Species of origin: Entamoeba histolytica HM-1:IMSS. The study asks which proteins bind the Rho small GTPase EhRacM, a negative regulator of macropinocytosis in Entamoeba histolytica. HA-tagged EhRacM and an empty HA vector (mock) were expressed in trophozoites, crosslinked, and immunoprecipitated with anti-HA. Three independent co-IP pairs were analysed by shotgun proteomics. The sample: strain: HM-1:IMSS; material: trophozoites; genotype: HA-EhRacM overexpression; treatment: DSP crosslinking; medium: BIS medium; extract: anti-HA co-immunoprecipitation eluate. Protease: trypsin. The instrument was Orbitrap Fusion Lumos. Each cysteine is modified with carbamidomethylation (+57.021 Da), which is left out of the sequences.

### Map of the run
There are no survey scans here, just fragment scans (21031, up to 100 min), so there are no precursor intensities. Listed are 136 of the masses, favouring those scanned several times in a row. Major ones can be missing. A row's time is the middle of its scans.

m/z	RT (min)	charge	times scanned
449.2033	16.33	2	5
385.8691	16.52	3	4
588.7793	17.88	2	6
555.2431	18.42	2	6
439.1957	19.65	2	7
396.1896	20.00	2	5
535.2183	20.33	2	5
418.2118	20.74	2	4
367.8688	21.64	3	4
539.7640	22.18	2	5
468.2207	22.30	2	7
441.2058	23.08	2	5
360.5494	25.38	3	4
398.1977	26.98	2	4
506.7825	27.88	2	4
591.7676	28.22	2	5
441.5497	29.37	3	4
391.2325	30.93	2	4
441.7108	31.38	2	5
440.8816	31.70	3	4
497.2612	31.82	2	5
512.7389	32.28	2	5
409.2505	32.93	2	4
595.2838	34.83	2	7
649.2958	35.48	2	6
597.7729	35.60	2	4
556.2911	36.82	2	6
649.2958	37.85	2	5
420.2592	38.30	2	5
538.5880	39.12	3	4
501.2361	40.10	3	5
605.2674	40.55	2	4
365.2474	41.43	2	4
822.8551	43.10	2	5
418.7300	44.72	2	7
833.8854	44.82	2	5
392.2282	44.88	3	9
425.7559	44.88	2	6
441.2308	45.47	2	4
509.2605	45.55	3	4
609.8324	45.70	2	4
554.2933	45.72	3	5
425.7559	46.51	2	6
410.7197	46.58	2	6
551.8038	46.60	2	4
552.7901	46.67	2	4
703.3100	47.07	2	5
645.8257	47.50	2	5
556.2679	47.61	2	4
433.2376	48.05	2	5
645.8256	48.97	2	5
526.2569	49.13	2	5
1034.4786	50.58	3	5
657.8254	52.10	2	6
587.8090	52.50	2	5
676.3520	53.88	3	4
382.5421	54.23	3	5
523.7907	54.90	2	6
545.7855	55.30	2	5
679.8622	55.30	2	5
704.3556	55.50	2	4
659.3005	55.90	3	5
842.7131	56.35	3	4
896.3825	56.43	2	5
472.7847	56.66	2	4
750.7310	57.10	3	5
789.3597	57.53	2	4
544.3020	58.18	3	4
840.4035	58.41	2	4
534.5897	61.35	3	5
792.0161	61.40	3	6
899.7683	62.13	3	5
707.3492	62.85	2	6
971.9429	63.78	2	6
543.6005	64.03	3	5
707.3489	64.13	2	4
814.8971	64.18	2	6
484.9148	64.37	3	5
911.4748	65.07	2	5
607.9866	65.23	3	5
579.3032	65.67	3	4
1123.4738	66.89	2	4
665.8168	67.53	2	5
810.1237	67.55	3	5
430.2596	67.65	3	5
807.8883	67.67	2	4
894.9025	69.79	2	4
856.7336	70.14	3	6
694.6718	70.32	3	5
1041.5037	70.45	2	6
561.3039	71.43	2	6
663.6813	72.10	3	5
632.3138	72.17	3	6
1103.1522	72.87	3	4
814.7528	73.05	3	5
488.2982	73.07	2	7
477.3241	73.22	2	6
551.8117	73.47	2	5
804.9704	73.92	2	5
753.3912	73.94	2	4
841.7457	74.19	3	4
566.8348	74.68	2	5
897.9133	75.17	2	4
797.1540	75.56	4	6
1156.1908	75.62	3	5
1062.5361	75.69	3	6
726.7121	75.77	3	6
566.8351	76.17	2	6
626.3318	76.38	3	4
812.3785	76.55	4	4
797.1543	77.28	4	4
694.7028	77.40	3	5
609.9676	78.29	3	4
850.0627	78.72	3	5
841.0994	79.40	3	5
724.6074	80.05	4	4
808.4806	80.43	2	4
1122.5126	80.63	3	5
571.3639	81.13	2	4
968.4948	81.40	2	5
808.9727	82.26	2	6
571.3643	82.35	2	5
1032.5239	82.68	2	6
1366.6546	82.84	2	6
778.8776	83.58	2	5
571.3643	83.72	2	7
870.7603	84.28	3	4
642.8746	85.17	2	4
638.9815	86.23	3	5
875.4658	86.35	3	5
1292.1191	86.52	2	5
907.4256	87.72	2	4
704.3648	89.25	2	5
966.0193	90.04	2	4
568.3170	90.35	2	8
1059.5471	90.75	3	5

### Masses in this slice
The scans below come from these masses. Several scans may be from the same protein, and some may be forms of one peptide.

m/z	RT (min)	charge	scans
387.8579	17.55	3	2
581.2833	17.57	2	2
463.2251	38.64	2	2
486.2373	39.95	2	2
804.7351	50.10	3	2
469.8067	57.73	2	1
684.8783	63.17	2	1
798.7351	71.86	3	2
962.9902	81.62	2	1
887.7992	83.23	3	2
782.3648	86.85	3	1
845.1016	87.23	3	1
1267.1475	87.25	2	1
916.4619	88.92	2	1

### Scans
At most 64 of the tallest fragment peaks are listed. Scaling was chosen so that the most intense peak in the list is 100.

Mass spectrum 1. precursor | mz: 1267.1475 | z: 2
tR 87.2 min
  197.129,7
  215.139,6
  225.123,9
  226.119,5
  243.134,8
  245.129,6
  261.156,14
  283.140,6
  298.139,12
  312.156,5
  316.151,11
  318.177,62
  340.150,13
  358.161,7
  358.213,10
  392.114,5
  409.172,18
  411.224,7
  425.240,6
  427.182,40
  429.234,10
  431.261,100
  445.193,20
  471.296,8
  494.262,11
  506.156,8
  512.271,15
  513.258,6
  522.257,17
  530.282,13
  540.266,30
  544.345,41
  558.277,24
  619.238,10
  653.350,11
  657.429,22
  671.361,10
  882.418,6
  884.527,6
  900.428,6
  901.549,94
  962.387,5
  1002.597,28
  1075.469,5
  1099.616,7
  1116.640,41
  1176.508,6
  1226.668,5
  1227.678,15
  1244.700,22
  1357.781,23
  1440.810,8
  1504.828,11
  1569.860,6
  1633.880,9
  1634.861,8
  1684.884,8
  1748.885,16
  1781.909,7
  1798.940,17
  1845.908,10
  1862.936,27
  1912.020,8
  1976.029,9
Best candidate: ELDSLLNDEM(ox)LQNTPFLILGNK, probability 0.99
Peak annotations:
215.14 → a2
225.12 → b2-H2O
243.13 → b2
245.13 → int. PF
261.16 → y2
298.14 → int. LDS-H2O
316.15 → int. LDS
318.18 → y3
340.15 → b3-H2O
358.16 → b3
358.21 → int. PFL
392.11 → int. DEM(ox)
427.18 → b4-H2O
429.23 → int. LDSL
431.26 → y4
445.19 → b4
471.30 → int. PFLI
506.16 → int. NDEM(ox)
530.28 → a5
540.27 → b5-H2O
544.35 → y5
558.28 → b5
653.35 → b6-H2O
657.43 → y6
671.36 → b6
882.42 → b8-H2O
884.53 → y8-NH3
900.43 → b8
901.55 → y8
1002.60 → y9
1099.62 → y10-NH3
1116.64 → y10
1176.51 → b10
1227.68 → y11-NH3
1244.70 → y11
1357.78 → y12
1504.83 → y13
1569.86 → y14-CH4SO
1684.88 → y15-CH4SO
1748.89 → y15
1798.94 → y16-CH4SO
1845.91 → y16-NH3
1862.94 → y16
1912.02 → y17-CH4SO
1976.03 → y17

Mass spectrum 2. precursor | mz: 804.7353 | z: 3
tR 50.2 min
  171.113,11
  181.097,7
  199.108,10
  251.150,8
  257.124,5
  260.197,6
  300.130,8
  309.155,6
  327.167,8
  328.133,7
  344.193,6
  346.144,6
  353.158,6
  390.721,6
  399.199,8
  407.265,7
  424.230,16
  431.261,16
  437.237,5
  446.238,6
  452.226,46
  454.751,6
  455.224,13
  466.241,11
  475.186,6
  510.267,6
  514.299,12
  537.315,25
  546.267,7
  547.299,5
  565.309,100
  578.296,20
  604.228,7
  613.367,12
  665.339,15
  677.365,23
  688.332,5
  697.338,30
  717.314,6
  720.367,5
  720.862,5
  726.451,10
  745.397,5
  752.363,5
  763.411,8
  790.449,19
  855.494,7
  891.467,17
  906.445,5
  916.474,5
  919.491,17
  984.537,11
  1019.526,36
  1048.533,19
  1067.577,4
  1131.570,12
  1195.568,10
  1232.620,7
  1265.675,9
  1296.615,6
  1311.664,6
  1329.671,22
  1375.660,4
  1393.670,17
Best candidate: VSQHIPTQQPTM(ox)EELVM(ox)GNIK, probability 0.99
Peak annotations:
171.11 → int. PT-CO
181.10 → int. PT-H2O
199.11 → int. PT
251.15 → int. HI
257.12 → int. QQ
260.20 → y2
309.16 → int. PTQ-H2O
327.17 → int. PTQ
328.13 → int. PTM(ox)-H2O
346.14 → int. PTM(ox)
353.16 → int. SQH
424.23 → a4
431.26 → y4
437.24 → b8-H2O^2
446.24 → b8^2
452.23 → b4
455.22 → int. PTQQ
466.24 → int. SQHI
475.19 → int. PTM(ox)E
510.27 → b9^2
514.30 → y5-CH4SO
537.32 → a5
547.30 → b5-H2O
565.31 → b5
578.30 → y5
604.23 → int. PTM(ox)EE
613.37 → y6-CH4SO
665.34 → y12-CH4SO^2
677.37 → y6
688.33 → y12-H2O^2
697.34 → y12^2
717.31 → int. PTM(ox)EEL
726.45 → y7-CH4SO
745.40 → b7-H2O
752.36 → y13-H2O^2
763.41 → b7
790.45 → y7
855.49 → y8-CH4SO
891.47 → b8
919.49 → y8
984.54 → y9-CH4SO
1019.53 → b9
1048.53 → y9
1131.57 → y10-CH4SO
1195.57 → y10
1232.62 → y11-CH4SO
1296.62 → y11
1329.67 → y12-CH4SO
1375.66 → y12-H2O
1393.67 → y12

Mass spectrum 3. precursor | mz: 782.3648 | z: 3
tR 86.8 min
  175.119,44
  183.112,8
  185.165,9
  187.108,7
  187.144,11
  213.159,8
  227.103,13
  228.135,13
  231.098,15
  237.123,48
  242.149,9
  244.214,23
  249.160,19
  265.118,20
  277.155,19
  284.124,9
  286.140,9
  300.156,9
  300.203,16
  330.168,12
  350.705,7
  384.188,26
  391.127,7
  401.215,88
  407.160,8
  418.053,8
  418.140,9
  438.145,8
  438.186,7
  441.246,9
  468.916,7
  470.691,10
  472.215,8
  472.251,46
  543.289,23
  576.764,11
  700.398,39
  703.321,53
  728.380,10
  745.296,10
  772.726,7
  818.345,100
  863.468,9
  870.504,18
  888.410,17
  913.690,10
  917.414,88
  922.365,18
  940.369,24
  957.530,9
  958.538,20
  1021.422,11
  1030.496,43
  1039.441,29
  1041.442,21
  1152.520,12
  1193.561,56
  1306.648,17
Best candidate: TYCTEVDAVIYIVDCAAPER, probability 0.99
Peak annotations:
175.12 → y1
185.17 → int. VI-CO
213.16 → int. VI
227.10 → int. PE
231.10 → int. TE
237.12 → a2
249.16 → int. IY-CO
265.12 → b2
277.16 → int. IY
286.14 → int. VDA
330.17 → int. TEV
384.19 → y3-NH3
391.13 → int. CTE
401.22 → y3
418.14 → int. DCAA
472.25 → y4
543.29 → y5
703.32 → y6
818.35 → y7
917.41 → y8
922.37 → b8-H2O
940.37 → b8
1021.42 → b9-H2O
1030.50 → y9
1039.44 → b9
1152.52 → b10
1193.56 → y10
1306.65 → y11

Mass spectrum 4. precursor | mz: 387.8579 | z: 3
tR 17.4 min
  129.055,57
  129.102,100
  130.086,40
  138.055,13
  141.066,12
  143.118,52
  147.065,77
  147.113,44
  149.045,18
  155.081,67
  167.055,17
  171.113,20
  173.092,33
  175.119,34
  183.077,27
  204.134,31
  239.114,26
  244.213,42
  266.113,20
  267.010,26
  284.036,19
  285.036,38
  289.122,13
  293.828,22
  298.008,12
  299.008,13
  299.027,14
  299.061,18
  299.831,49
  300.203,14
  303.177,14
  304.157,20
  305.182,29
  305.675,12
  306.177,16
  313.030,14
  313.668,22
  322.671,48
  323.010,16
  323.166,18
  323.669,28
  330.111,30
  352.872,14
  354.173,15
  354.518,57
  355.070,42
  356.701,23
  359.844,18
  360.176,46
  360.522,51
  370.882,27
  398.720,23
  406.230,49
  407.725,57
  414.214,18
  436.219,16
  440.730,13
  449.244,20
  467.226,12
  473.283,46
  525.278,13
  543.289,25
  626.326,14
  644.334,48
Best candidate: EAM(ox)GLTHTTGK, probability 0.99
Peak annotations:
129.10 → y1-H2O
130.09 → y1-NH3
147.11 → y1
173.09 → a2
183.08 → b2-H2O
204.13 → y2
305.18 → y3
313.67 → y6-H2O^2
322.67 → y6^2
330.11 → b3-H2O
398.72 → y8-H2O^2
406.23 → y4
407.73 → y8^2
525.28 → y5-H2O
543.29 → y5
626.33 → y6-H2O
644.33 → y6

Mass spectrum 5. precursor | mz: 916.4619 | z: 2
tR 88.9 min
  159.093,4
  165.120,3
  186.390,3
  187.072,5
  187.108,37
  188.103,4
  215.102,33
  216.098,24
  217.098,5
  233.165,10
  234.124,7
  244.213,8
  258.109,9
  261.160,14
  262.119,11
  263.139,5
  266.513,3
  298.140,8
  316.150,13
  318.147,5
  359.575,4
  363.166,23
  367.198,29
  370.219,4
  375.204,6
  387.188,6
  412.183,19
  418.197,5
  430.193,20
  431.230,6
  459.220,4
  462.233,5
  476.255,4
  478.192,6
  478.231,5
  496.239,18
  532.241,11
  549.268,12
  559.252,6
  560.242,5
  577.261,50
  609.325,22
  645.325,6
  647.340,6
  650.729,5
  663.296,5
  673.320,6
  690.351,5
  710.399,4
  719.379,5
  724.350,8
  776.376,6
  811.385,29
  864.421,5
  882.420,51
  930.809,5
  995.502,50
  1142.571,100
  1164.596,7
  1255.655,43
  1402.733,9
Best candidate: DVTNFIFLASDIEGYK, probability 0.99
Peak annotations:
187.07 → int. EG
187.11 → a2
188.10 → int. TN-CO
215.10 → b2
216.10 → int. TN
233.17 → int. FI-CO
234.12 → int. NF-CO
261.16 → int. FI
262.12 → int. NF
298.14 → b3-H2O
316.15 → b3
363.17 → int. TNF
367.20 → y3
375.20 → int. NFI
387.19 → int. LASD
412.18 → b4-H2O
430.19 → b4
462.23 → int. VTNF
478.23 → y4-H2O
496.24 → y4
549.27 → a5
559.25 → b5-H2O
577.26 → b5
609.33 → y5
673.32 → b6-NH3
690.35 → b6
724.35 → y6
811.39 → y7
882.42 → y8
995.50 → y9
1142.57 → y10
1255.66 → y11
1402.73 → y12

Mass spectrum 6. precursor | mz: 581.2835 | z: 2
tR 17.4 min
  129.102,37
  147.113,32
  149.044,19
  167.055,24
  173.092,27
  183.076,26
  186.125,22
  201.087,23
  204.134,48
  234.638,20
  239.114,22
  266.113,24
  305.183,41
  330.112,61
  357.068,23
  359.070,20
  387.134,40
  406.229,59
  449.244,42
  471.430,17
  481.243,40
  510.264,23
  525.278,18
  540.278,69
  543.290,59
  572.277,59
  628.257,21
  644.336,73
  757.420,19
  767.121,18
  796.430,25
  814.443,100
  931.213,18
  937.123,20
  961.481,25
The same neutral mass as scan 4, in a different charge state and at about the same time. The peaks in common include scan 4's y1, y2, y3, y4, y5 and y6.
Best candidate: EAM(ox)GLTHTTGK, probability 0.99
Peak annotations:
129.10 → y1-H2O
147.11 → y1
173.09 → a2
183.08 → b2-H2O
186.13 → y2-H2O
201.09 → b2
204.13 → y2
239.11 → int. TH
305.18 → y3
330.11 → b3-H2O
387.13 → b4-H2O
406.23 → y4
449.24 → y9-CH4SO^2
481.24 → y9^2
525.28 → y5-H2O
543.29 → y5
572.28 → precursor-H2O^2
644.34 → y6
757.42 → y7
796.43 → y8-H2O
814.44 → y8
961.48 → y9

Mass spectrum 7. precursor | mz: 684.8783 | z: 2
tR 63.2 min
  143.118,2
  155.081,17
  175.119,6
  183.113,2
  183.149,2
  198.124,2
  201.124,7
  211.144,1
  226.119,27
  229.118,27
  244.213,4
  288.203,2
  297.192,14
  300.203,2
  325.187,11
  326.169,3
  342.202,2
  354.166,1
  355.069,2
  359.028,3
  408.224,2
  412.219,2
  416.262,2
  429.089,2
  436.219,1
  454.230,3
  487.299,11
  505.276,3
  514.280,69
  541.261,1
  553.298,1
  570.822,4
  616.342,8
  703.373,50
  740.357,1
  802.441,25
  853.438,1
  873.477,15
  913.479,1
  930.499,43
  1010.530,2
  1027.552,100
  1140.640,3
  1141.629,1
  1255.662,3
Best candidate: IDIPGAVSEAQLR, probability 0.99
Peak annotations:
155.08 → int. PG
175.12 → y1
183.15 → int. IP-CO
201.12 → a2
211.14 → int. IP
226.12 → int. PGA
229.12 → b2
288.20 → y2
325.19 → int. PGAV
326.17 → int. DIP
342.20 → b3
412.22 → int. PGAVS
416.26 → y3
487.30 → y4
505.28 → y10-H2O^2
514.28 → y10^2
541.26 → int. PGAVSE
570.82 → y11^2
616.34 → y5
703.37 → y6
802.44 → y7
873.48 → y8
913.48 → y9-NH3
930.50 → y9
1010.53 → y10-NH3
1027.55 → y10
1140.64 → y11
1255.66 → y12

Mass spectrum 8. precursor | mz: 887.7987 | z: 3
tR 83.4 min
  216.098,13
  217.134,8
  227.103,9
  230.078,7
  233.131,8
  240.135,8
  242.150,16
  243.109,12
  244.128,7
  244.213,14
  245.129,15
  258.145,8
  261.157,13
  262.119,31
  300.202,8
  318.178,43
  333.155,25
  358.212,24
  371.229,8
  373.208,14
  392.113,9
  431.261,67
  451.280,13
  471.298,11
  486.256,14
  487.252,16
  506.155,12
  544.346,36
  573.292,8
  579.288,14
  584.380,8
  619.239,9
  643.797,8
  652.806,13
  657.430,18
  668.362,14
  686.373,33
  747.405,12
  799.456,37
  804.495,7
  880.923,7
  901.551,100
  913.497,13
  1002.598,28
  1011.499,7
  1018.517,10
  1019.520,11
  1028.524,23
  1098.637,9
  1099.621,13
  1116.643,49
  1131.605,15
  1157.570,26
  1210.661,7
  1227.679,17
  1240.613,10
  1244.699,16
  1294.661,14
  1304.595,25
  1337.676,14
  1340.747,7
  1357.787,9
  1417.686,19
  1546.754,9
Against scan 1, this peptide measures about 128.09 Da heavier. Recurring here: that scan's y4, y5, y6, y8, y9, y10, y11 and y12. Moved by the same mass: that scan's b2 to 371.23 (b3 here), b3 to 486.26 (b4 here), b4 to 573.29 (b5 here), b5 to 686.37 (b6 here), b6 to 799.46 (b7 here).
Best candidate: KELDSLLNDEM(ox)LQNTPFLILGNK, probability 0.99
Peak annotations:
216.10 → int. NT
217.13 → int. PF-CO
230.08 → int. ND
240.14 → b2-H2O
242.15 → int. LQ
243.11 → int. QN
244.13 → y2-NH3
245.13 → int. PF
258.15 → b2
261.16 → y2
318.18 → y3
358.21 → int. PFL
371.23 → b3
392.11 → int. DEM(ox)
431.26 → y4
451.28 → y8^2
471.30 → int. PFLI
486.26 → b4
506.16 → int. NDEM(ox)
544.35 → y5
573.29 → b5
579.29 → b10^2
584.38 → int. PFLIL
643.80 → b11-H2O^2
652.81 → b11^2
657.43 → y6
668.36 → b6-H2O
686.37 → b6
799.46 → b7
804.50 → y7
880.92 → b15^2
901.55 → y8
913.50 → b8
1002.60 → y9
1011.50 → b9-NH3
1028.52 → b9
1098.64 → y10-H2O
1099.62 → y10-NH3
1116.64 → y10
1157.57 → b10
1227.68 → y11-NH3
1240.61 → b11-CH4SO
1244.70 → y11
1304.60 → b11
1340.75 → y12-NH3
1357.79 → y12
1417.69 → b12

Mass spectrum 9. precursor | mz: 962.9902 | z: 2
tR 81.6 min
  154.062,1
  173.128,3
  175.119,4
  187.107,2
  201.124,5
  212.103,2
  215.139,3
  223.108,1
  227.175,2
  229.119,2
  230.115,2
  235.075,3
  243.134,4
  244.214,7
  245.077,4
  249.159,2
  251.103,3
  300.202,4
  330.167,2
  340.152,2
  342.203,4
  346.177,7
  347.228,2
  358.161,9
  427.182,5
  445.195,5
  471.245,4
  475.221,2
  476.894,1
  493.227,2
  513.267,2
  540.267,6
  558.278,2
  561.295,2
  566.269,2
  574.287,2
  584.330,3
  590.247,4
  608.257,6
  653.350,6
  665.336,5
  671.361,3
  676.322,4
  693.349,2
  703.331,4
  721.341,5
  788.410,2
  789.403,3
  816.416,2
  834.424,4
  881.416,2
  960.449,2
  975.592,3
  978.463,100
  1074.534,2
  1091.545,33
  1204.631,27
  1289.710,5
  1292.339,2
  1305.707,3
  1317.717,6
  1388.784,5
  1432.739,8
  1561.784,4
Best candidate: YSIEDILLPSEVNNYR, probability 0.99
Peak annotations:
173.13 → int. SI-CO
175.12 → y1
201.12 → int. SI
215.14 → int. IE-CO
223.11 → a2
227.18 → int. IL
229.12 → int. DI
243.13 → int. IE
245.08 → int. ED
251.10 → b2
330.17 → int. SIE
340.15 → int. IED-H2O
342.20 → int. DIL
346.18 → b3-H2O
358.16 → int. IED
445.20 → int. SIED
471.25 → int. IEDI
475.22 → b4-H2O
493.23 → b4
566.27 → y4
590.25 → b5-H2O
608.26 → b5
665.34 → y5
693.35 → a6
703.33 → b6-H2O
721.34 → b6
816.42 → b7-H2O
834.42 → b7
881.42 → y7
960.45 → y8-H2O
978.46 → y8
1091.55 → y9
1204.63 → y10
1317.72 → y11
1432.74 → y12
1561.78 → y13

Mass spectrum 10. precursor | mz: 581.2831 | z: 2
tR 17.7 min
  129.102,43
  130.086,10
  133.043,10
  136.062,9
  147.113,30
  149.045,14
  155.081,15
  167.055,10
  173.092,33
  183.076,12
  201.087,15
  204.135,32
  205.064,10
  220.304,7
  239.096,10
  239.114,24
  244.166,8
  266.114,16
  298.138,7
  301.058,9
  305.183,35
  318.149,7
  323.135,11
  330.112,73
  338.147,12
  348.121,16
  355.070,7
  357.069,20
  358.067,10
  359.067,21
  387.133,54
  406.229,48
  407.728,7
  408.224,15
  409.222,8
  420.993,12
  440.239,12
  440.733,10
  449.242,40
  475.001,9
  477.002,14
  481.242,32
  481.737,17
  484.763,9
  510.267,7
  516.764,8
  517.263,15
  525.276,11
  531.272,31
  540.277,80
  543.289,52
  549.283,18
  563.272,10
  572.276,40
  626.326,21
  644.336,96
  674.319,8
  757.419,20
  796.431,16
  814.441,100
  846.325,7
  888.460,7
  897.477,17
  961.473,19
The same neutral mass as scan 4, in a different charge state and at about the same time. Shared peaks include scan 4's y1, y2, y3, y4, y5, y6 and y8^2.
Best candidate: EAM(ox)GLTHTTGK, probability 0.99
Peak annotations:
129.10 → y1-H2O
130.09 → y1-NH3
147.11 → y1
173.09 → a2
183.08 → b2-H2O
201.09 → b2
204.14 → y2
205.06 → int. M(ox)G
239.11 → int. TH
305.18 → y3
318.15 → int. M(ox)GL
330.11 → b3-H2O
348.12 → b3
387.13 → b4-H2O
406.23 → y4
407.73 → y8^2
409.22 → int. GLTH
449.24 → y9-CH4SO^2
481.24 → y9^2
484.76 → y10-CH4SO^2
516.76 → y10^2
525.28 → y5-H2O
543.29 → y5
549.28 → precursor-CH4SO^2
572.28 → precursor-H2O^2
626.33 → y6-H2O
644.34 → y6
757.42 → y7
796.43 → y8-H2O
814.44 → y8
897.48 → y9-CH4SO
961.47 → y9

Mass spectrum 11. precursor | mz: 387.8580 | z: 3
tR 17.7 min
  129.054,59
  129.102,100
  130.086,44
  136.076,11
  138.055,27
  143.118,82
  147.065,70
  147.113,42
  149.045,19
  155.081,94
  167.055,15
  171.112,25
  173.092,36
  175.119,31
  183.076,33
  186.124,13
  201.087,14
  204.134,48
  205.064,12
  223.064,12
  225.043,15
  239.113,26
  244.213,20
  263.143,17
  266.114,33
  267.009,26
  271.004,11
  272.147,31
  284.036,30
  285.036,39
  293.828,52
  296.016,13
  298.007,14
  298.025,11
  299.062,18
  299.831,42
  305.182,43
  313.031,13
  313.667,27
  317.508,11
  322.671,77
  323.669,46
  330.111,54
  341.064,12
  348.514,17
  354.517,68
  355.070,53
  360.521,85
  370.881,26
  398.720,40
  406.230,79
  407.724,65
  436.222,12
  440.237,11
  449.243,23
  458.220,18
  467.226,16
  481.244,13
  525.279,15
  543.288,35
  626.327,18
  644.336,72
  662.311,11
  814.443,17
Same neutral mass as scan 6, at another charge and at about the same time. Shared peaks include scan 6's y1, y2, y3, y4, y5, y6, y8 and y9^2.
Best candidate: EAM(ox)GLTHTTGK, probability 0.99
Peak annotations:
129.10 → y1-H2O
130.09 → y1-NH3
147.11 → y1
173.09 → a2
183.08 → b2-H2O
186.12 → y2-H2O
201.09 → b2
204.13 → y2
263.14 → y5-H2O^2
272.15 → y5^2
305.18 → y3
313.67 → y6-H2O^2
322.67 → y6^2
330.11 → b3-H2O
398.72 → y8-H2O^2
406.23 → y4
407.72 → y8^2
449.24 → y9-CH4SO^2
481.24 → y9^2
525.28 → y5-H2O
543.29 → y5
626.33 → y6-H2O
644.34 → y6
814.44 → y8

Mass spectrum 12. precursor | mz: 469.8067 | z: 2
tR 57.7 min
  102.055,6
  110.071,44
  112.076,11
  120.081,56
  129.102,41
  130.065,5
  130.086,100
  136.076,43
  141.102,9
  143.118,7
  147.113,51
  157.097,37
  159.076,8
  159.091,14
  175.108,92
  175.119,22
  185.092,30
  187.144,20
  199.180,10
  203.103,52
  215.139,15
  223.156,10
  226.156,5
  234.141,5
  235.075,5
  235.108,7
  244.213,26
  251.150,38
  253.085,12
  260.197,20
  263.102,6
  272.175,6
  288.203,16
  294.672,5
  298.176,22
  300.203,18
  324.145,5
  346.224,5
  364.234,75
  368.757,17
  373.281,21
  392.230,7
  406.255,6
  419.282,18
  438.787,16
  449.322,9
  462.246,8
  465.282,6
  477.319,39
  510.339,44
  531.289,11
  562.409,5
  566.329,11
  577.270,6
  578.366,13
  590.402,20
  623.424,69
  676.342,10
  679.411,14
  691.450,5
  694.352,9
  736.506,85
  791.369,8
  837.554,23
Best candidate: TTLLHLLK, probability 0.99
Peak annotations:
110.07 → imm. H
129.10 → y1-H2O
130.09 → y1-NH3
147.11 → y1
175.11 → a2
185.09 → b2-H2O
187.14 → int. TL-CO
203.10 → b2
215.14 → int. TL
223.16 → int. LH-CO
251.15 → int. LH
260.20 → y2
298.18 → b3-H2O
364.23 → int. LLH
368.76 → y6^2
373.28 → y3
419.28 → y7^2
465.28 → int. TLLH
477.32 → int. LLHL
510.34 → y4
566.33 → b5
623.42 → y5
679.41 → b6
736.51 → y6
837.55 → y7

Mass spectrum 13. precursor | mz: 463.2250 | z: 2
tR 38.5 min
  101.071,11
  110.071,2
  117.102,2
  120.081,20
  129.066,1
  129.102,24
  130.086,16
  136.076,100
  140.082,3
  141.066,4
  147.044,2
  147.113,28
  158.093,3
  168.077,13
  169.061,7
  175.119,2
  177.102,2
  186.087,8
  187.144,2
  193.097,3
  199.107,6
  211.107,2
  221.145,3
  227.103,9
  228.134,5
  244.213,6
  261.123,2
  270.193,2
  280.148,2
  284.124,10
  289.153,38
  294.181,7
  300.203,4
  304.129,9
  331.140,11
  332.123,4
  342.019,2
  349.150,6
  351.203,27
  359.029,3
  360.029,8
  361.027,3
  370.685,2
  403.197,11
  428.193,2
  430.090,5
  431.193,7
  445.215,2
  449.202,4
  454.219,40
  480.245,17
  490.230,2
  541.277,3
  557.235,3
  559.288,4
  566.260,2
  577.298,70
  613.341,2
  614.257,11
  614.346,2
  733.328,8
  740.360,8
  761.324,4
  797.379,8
Best candidate: QGYPEGFK, probability 0.99
Peak annotations:
101.07 → a1
120.08 → imm. F
129.10 → y1-H2O
130.09 → y1-NH3
136.08 → imm. Y
147.11 → y1
158.09 → a2
168.08 → b2-H2O
169.06 → b2-NH3
186.09 → b2
199.11 → int. PE-CO
227.10 → int. PE
261.12 → int. YP
280.15 → y5-H2O^2
284.12 → int. PEG
289.15 → y5^2
294.18 → y2
331.14 → b3-H2O
332.12 → b3-NH3
349.15 → b3
351.20 → y3
370.69 → y6^2
428.19 → b4-H2O
431.19 → int. PEGF
454.22 → precursor-H2O^2
480.25 → y4
557.24 → b5-H2O
559.29 → y5-H2O
577.30 → y5
614.26 → b6-H2O
740.36 → y6
761.32 → b7-H2O
797.38 → y7

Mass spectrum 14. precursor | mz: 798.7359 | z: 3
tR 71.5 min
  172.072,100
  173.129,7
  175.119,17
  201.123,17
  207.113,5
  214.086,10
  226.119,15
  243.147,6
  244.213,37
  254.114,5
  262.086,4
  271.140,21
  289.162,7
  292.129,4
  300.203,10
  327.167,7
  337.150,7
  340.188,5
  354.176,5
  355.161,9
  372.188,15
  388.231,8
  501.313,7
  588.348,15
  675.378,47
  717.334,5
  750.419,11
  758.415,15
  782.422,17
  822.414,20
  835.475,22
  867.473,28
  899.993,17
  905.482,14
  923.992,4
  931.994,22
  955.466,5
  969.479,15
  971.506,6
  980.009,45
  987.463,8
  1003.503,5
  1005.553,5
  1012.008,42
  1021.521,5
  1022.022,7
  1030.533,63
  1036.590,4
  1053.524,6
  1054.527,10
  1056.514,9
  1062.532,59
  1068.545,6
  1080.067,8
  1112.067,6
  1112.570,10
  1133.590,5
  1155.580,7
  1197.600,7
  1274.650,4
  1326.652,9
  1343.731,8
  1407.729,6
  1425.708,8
Best candidate: GNVTCEGIRPIEVFM(ox)SSIVNR, probability 0.99
Peak annotations:
172.07 → b2
173.13 → int. VT-CO
175.12 → y1
201.12 → int. VT
243.15 → a3
254.11 → b3-NH3
262.09 → int. TC
271.14 → b3
289.16 → y2
340.19 → int. PIE
354.18 → b4-H2O
355.16 → b4-NH3
372.19 → b4
388.23 → y3
501.31 → y4
588.35 → y5
675.38 → y6
750.42 → y13-CH4SO^2
758.42 → y7-CH4SO
782.42 → y13^2
822.41 → y7
835.48 → y15-CH4SO^2
867.47 → y15^2
899.99 → y16-CH4SO^2
905.48 → y8-CH4SO
931.99 → y16^2
969.48 → y8
980.01 → y17-CH4SO^2
987.46 → b9
1003.50 → y17-NH3^2
1012.01 → y17^2
1030.53 → y18-CH4SO^2
1053.52 → b19^2
1062.53 → y18^2
1068.55 → y9
1080.07 → y19-CH4SO^2
1112.07 → y19^2
1112.57 → y19^2 13C
1133.59 → y10-CH4SO
1197.60 → b11
1326.65 → b12
1343.73 → y12-CH4SO
1407.73 → y12
1425.71 → b13

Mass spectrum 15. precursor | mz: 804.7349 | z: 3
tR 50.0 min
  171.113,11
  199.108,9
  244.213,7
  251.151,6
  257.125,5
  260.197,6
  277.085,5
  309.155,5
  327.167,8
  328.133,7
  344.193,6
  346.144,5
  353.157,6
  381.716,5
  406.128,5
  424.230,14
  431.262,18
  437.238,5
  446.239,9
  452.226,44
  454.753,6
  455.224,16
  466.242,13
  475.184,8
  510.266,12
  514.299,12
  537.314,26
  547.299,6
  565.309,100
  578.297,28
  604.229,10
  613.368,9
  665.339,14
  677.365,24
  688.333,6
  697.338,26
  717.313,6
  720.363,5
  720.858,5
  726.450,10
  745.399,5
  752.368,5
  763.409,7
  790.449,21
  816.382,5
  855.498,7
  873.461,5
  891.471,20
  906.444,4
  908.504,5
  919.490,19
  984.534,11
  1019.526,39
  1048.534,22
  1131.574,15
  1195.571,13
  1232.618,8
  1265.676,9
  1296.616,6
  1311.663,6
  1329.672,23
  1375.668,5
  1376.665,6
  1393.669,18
The same precursor as scan 2 and at about the same time. Recurring here: scan 2's y6, y7, y8, y9, y10, y11, y12 and y12^2.
Best candidate: VSQHIPTQQPTM(ox)EELVM(ox)GNIK, probability 0.99
Peak annotations:
171.11 → int. PT-CO
199.11 → int. PT
251.15 → int. HI
257.13 → int. QQ
260.20 → y2
277.09 → int. M(ox)E
309.16 → int. PTQ-H2O
327.17 → int. PTQ
328.13 → int. PTM(ox)-H2O
346.14 → int. PTM(ox)
353.16 → int. SQH
406.13 → int. M(ox)EE
424.23 → a4
431.26 → y4
446.24 → b8^2
452.23 → b4
455.22 → int. PTQQ
466.24 → int. SQHI
475.18 → int. PTM(ox)E
510.27 → b9^2
514.30 → y5-CH4SO
537.31 → a5
547.30 → b5-H2O
565.31 → b5
578.30 → y5
604.23 → int. PTM(ox)EE
613.37 → y6-CH4SO
665.34 → y12-CH4SO^2
677.37 → y6
688.33 → y12-H2O^2
697.34 → y12^2
717.31 → int. PTM(ox)EEL
726.45 → y7-CH4SO
745.40 → b7-H2O
752.37 → y13-H2O^2
763.41 → b7
790.45 → y7
855.50 → y8-CH4SO
873.46 → b8-H2O
891.47 → b8
919.49 → y8
984.53 → y9-CH4SO
1019.53 → b9
1048.53 → y9
1131.57 → y10-CH4SO
1195.57 → y10
1232.62 → y11-CH4SO
1296.62 → y11
1329.67 → y12-CH4SO
1375.67 → y12-H2O
1376.67 → y12-H2O 13C
1393.67 → y12

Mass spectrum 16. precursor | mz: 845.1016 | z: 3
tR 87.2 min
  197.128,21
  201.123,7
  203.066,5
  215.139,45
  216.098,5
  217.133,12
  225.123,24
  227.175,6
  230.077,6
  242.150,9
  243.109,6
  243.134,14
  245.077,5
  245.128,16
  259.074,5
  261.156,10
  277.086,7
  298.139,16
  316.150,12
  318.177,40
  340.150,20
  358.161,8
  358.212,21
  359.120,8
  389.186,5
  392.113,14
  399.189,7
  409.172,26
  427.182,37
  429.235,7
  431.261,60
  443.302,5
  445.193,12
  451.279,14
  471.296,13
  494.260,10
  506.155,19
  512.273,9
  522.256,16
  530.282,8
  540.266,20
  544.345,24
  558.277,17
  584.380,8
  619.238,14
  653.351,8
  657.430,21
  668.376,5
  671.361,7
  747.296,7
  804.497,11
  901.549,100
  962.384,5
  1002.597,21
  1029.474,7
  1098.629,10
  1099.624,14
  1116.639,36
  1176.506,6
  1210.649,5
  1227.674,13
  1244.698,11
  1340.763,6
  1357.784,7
Same neutral mass as scan 1, at another charge and at about the same time. Recurring here: scan 1's y4, y5, y6, y8, y9, y10, y11 and y12.
Best candidate: ELDSLLNDEM(ox)LQNTPFLILGNK, probability 0.99
Peak annotations:
201.12 → int. SL
203.07 → int. DS
215.14 → a2
216.10 → int. NT
217.13 → int. PF-CO
225.12 → b2-H2O
227.18 → int. LL
230.08 → int. ND
242.15 → int. LQ
243.11 → int. QN
243.13 → b2
245.08 → int. DE
245.13 → int. PF
259.07 → int. EM(ox)-H2O
261.16 → y2
277.09 → int. EM(ox)
298.14 → int. LDS-H2O
316.15 → int. LDS
318.18 → y3
340.15 → b3-H2O
358.16 → b3
358.21 → int. PFL
359.12 → int. NDE
389.19 → int. M(ox)LQ
392.11 → int. DEM(ox)
427.18 → b4-H2O
429.24 → int. LDSL
431.26 → y4
445.19 → b4
451.28 → y8^2
471.30 → int. PFLI
506.16 → int. NDEM(ox)
530.28 → a5
540.27 → b5-H2O
544.35 → y5
558.28 → b5
584.38 → int. PFLIL
653.35 → b6-H2O
657.43 → y6
671.36 → b6
804.50 → y7
901.55 → y8
1002.60 → y9
1029.47 → b9
1098.63 → y10-H2O
1099.62 → y10-NH3
1116.64 → y10
1176.51 → b10
1227.67 → y11-NH3
1244.70 → y11
1340.76 → y12-NH3
1357.78 → y12

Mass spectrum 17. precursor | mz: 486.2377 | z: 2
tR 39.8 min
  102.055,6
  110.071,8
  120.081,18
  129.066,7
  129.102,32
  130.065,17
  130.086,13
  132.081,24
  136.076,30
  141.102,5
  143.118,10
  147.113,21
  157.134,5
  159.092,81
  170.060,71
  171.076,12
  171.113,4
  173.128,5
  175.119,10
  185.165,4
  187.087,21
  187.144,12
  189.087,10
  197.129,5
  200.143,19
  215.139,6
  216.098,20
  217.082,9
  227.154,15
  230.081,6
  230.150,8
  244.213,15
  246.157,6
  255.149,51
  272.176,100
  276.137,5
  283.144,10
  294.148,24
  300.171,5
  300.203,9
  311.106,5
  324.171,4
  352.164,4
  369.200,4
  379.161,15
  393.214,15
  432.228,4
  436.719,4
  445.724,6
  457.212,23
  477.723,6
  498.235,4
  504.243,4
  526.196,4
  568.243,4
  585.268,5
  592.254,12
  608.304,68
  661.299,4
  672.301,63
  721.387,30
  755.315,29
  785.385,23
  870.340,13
Best candidate: WISQYM(ox)K, probability 0.99
Peak annotations:
129.10 → y1-H2O
130.09 → y1-NH3
136.08 → imm. Y
147.11 → y1
159.09 → imm. W
230.15 → y2-CH4SO
272.18 → a2
276.14 → y2-H2O
294.15 → y2
300.17 → b2
379.16 → int. SQY
393.21 → y3-CH4SO
457.21 → y3
477.72 → precursor-NH3^2
498.24 → b4-NH3
526.20 → int. SQYM(ox)
568.24 → y4-NH3
585.27 → y4
608.30 → y5-CH4SO
661.30 → b5-NH3
672.30 → y5
721.39 → y6-CH4SO
785.39 → y6

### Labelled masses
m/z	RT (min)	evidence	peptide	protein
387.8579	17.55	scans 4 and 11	EAM(ox)GLTHTTGK	GTP-binding protein (C4M4L8)
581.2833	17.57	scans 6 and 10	EAM(ox)GLTHTTGK	GTP-binding protein (C4M4L8)
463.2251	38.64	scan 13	QGYPEGFK	GTP-binding protein (C4M4L8)
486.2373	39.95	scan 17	WISQYM(ox)K	GTP-binding protein (C4M4L8)
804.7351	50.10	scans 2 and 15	VSQHIPTQQPTM(ox)EELVM(ox)GNIK	GTP-binding protein (C4M4L8)
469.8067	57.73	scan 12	TTLLHLLK	GTP-binding protein (C4M4L8)
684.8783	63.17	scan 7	IDIPGAVSEAQLR	GTP-binding protein (C4M4L8)
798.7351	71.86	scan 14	GNVTCEGIRPIEVFM(ox)SSIVNR	GTP-binding protein (C4M4L8)
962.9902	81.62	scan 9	YSIEDILLPSEVNNYR	Sec1 family domain containing protein (C4MAV5)
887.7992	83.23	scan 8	KELDSLLNDEM(ox)LQNTPFLILGNK	GTP-binding protein (C4M4L8)
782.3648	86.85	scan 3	TYCTEVDAVIYIVDCAAPER	GTP-binding protein (C4M4L8)
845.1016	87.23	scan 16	ELDSLLNDEM(ox)LQNTPFLILGNK	GTP-binding protein (C4M4L8)
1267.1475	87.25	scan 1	ELDSLLNDEM(ox)LQNTPFLILGNK	GTP-binding protein (C4M4L8)
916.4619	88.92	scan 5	DVTNFIFLASDIEGYK	Sec1 family domain containing protein (C4MAV5)

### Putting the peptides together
- Scans 1, 2, 3, 4, 6, 7, 8, 10, 11, 12, 13, 14, 15, 16 and 17: 10 peptides of GTP-binding protein (EHI_031410, C4M4L8). These scans cover residues 34-41, 45-65, 83-102 and 108-190 of its 190 residues.
- Scans 5 and 9: 2 peptides of Sec1 family domain containing protein (EHI_085830, C4MAV5). These scans cover residues 81-96 and 98-113 of its 689 residues.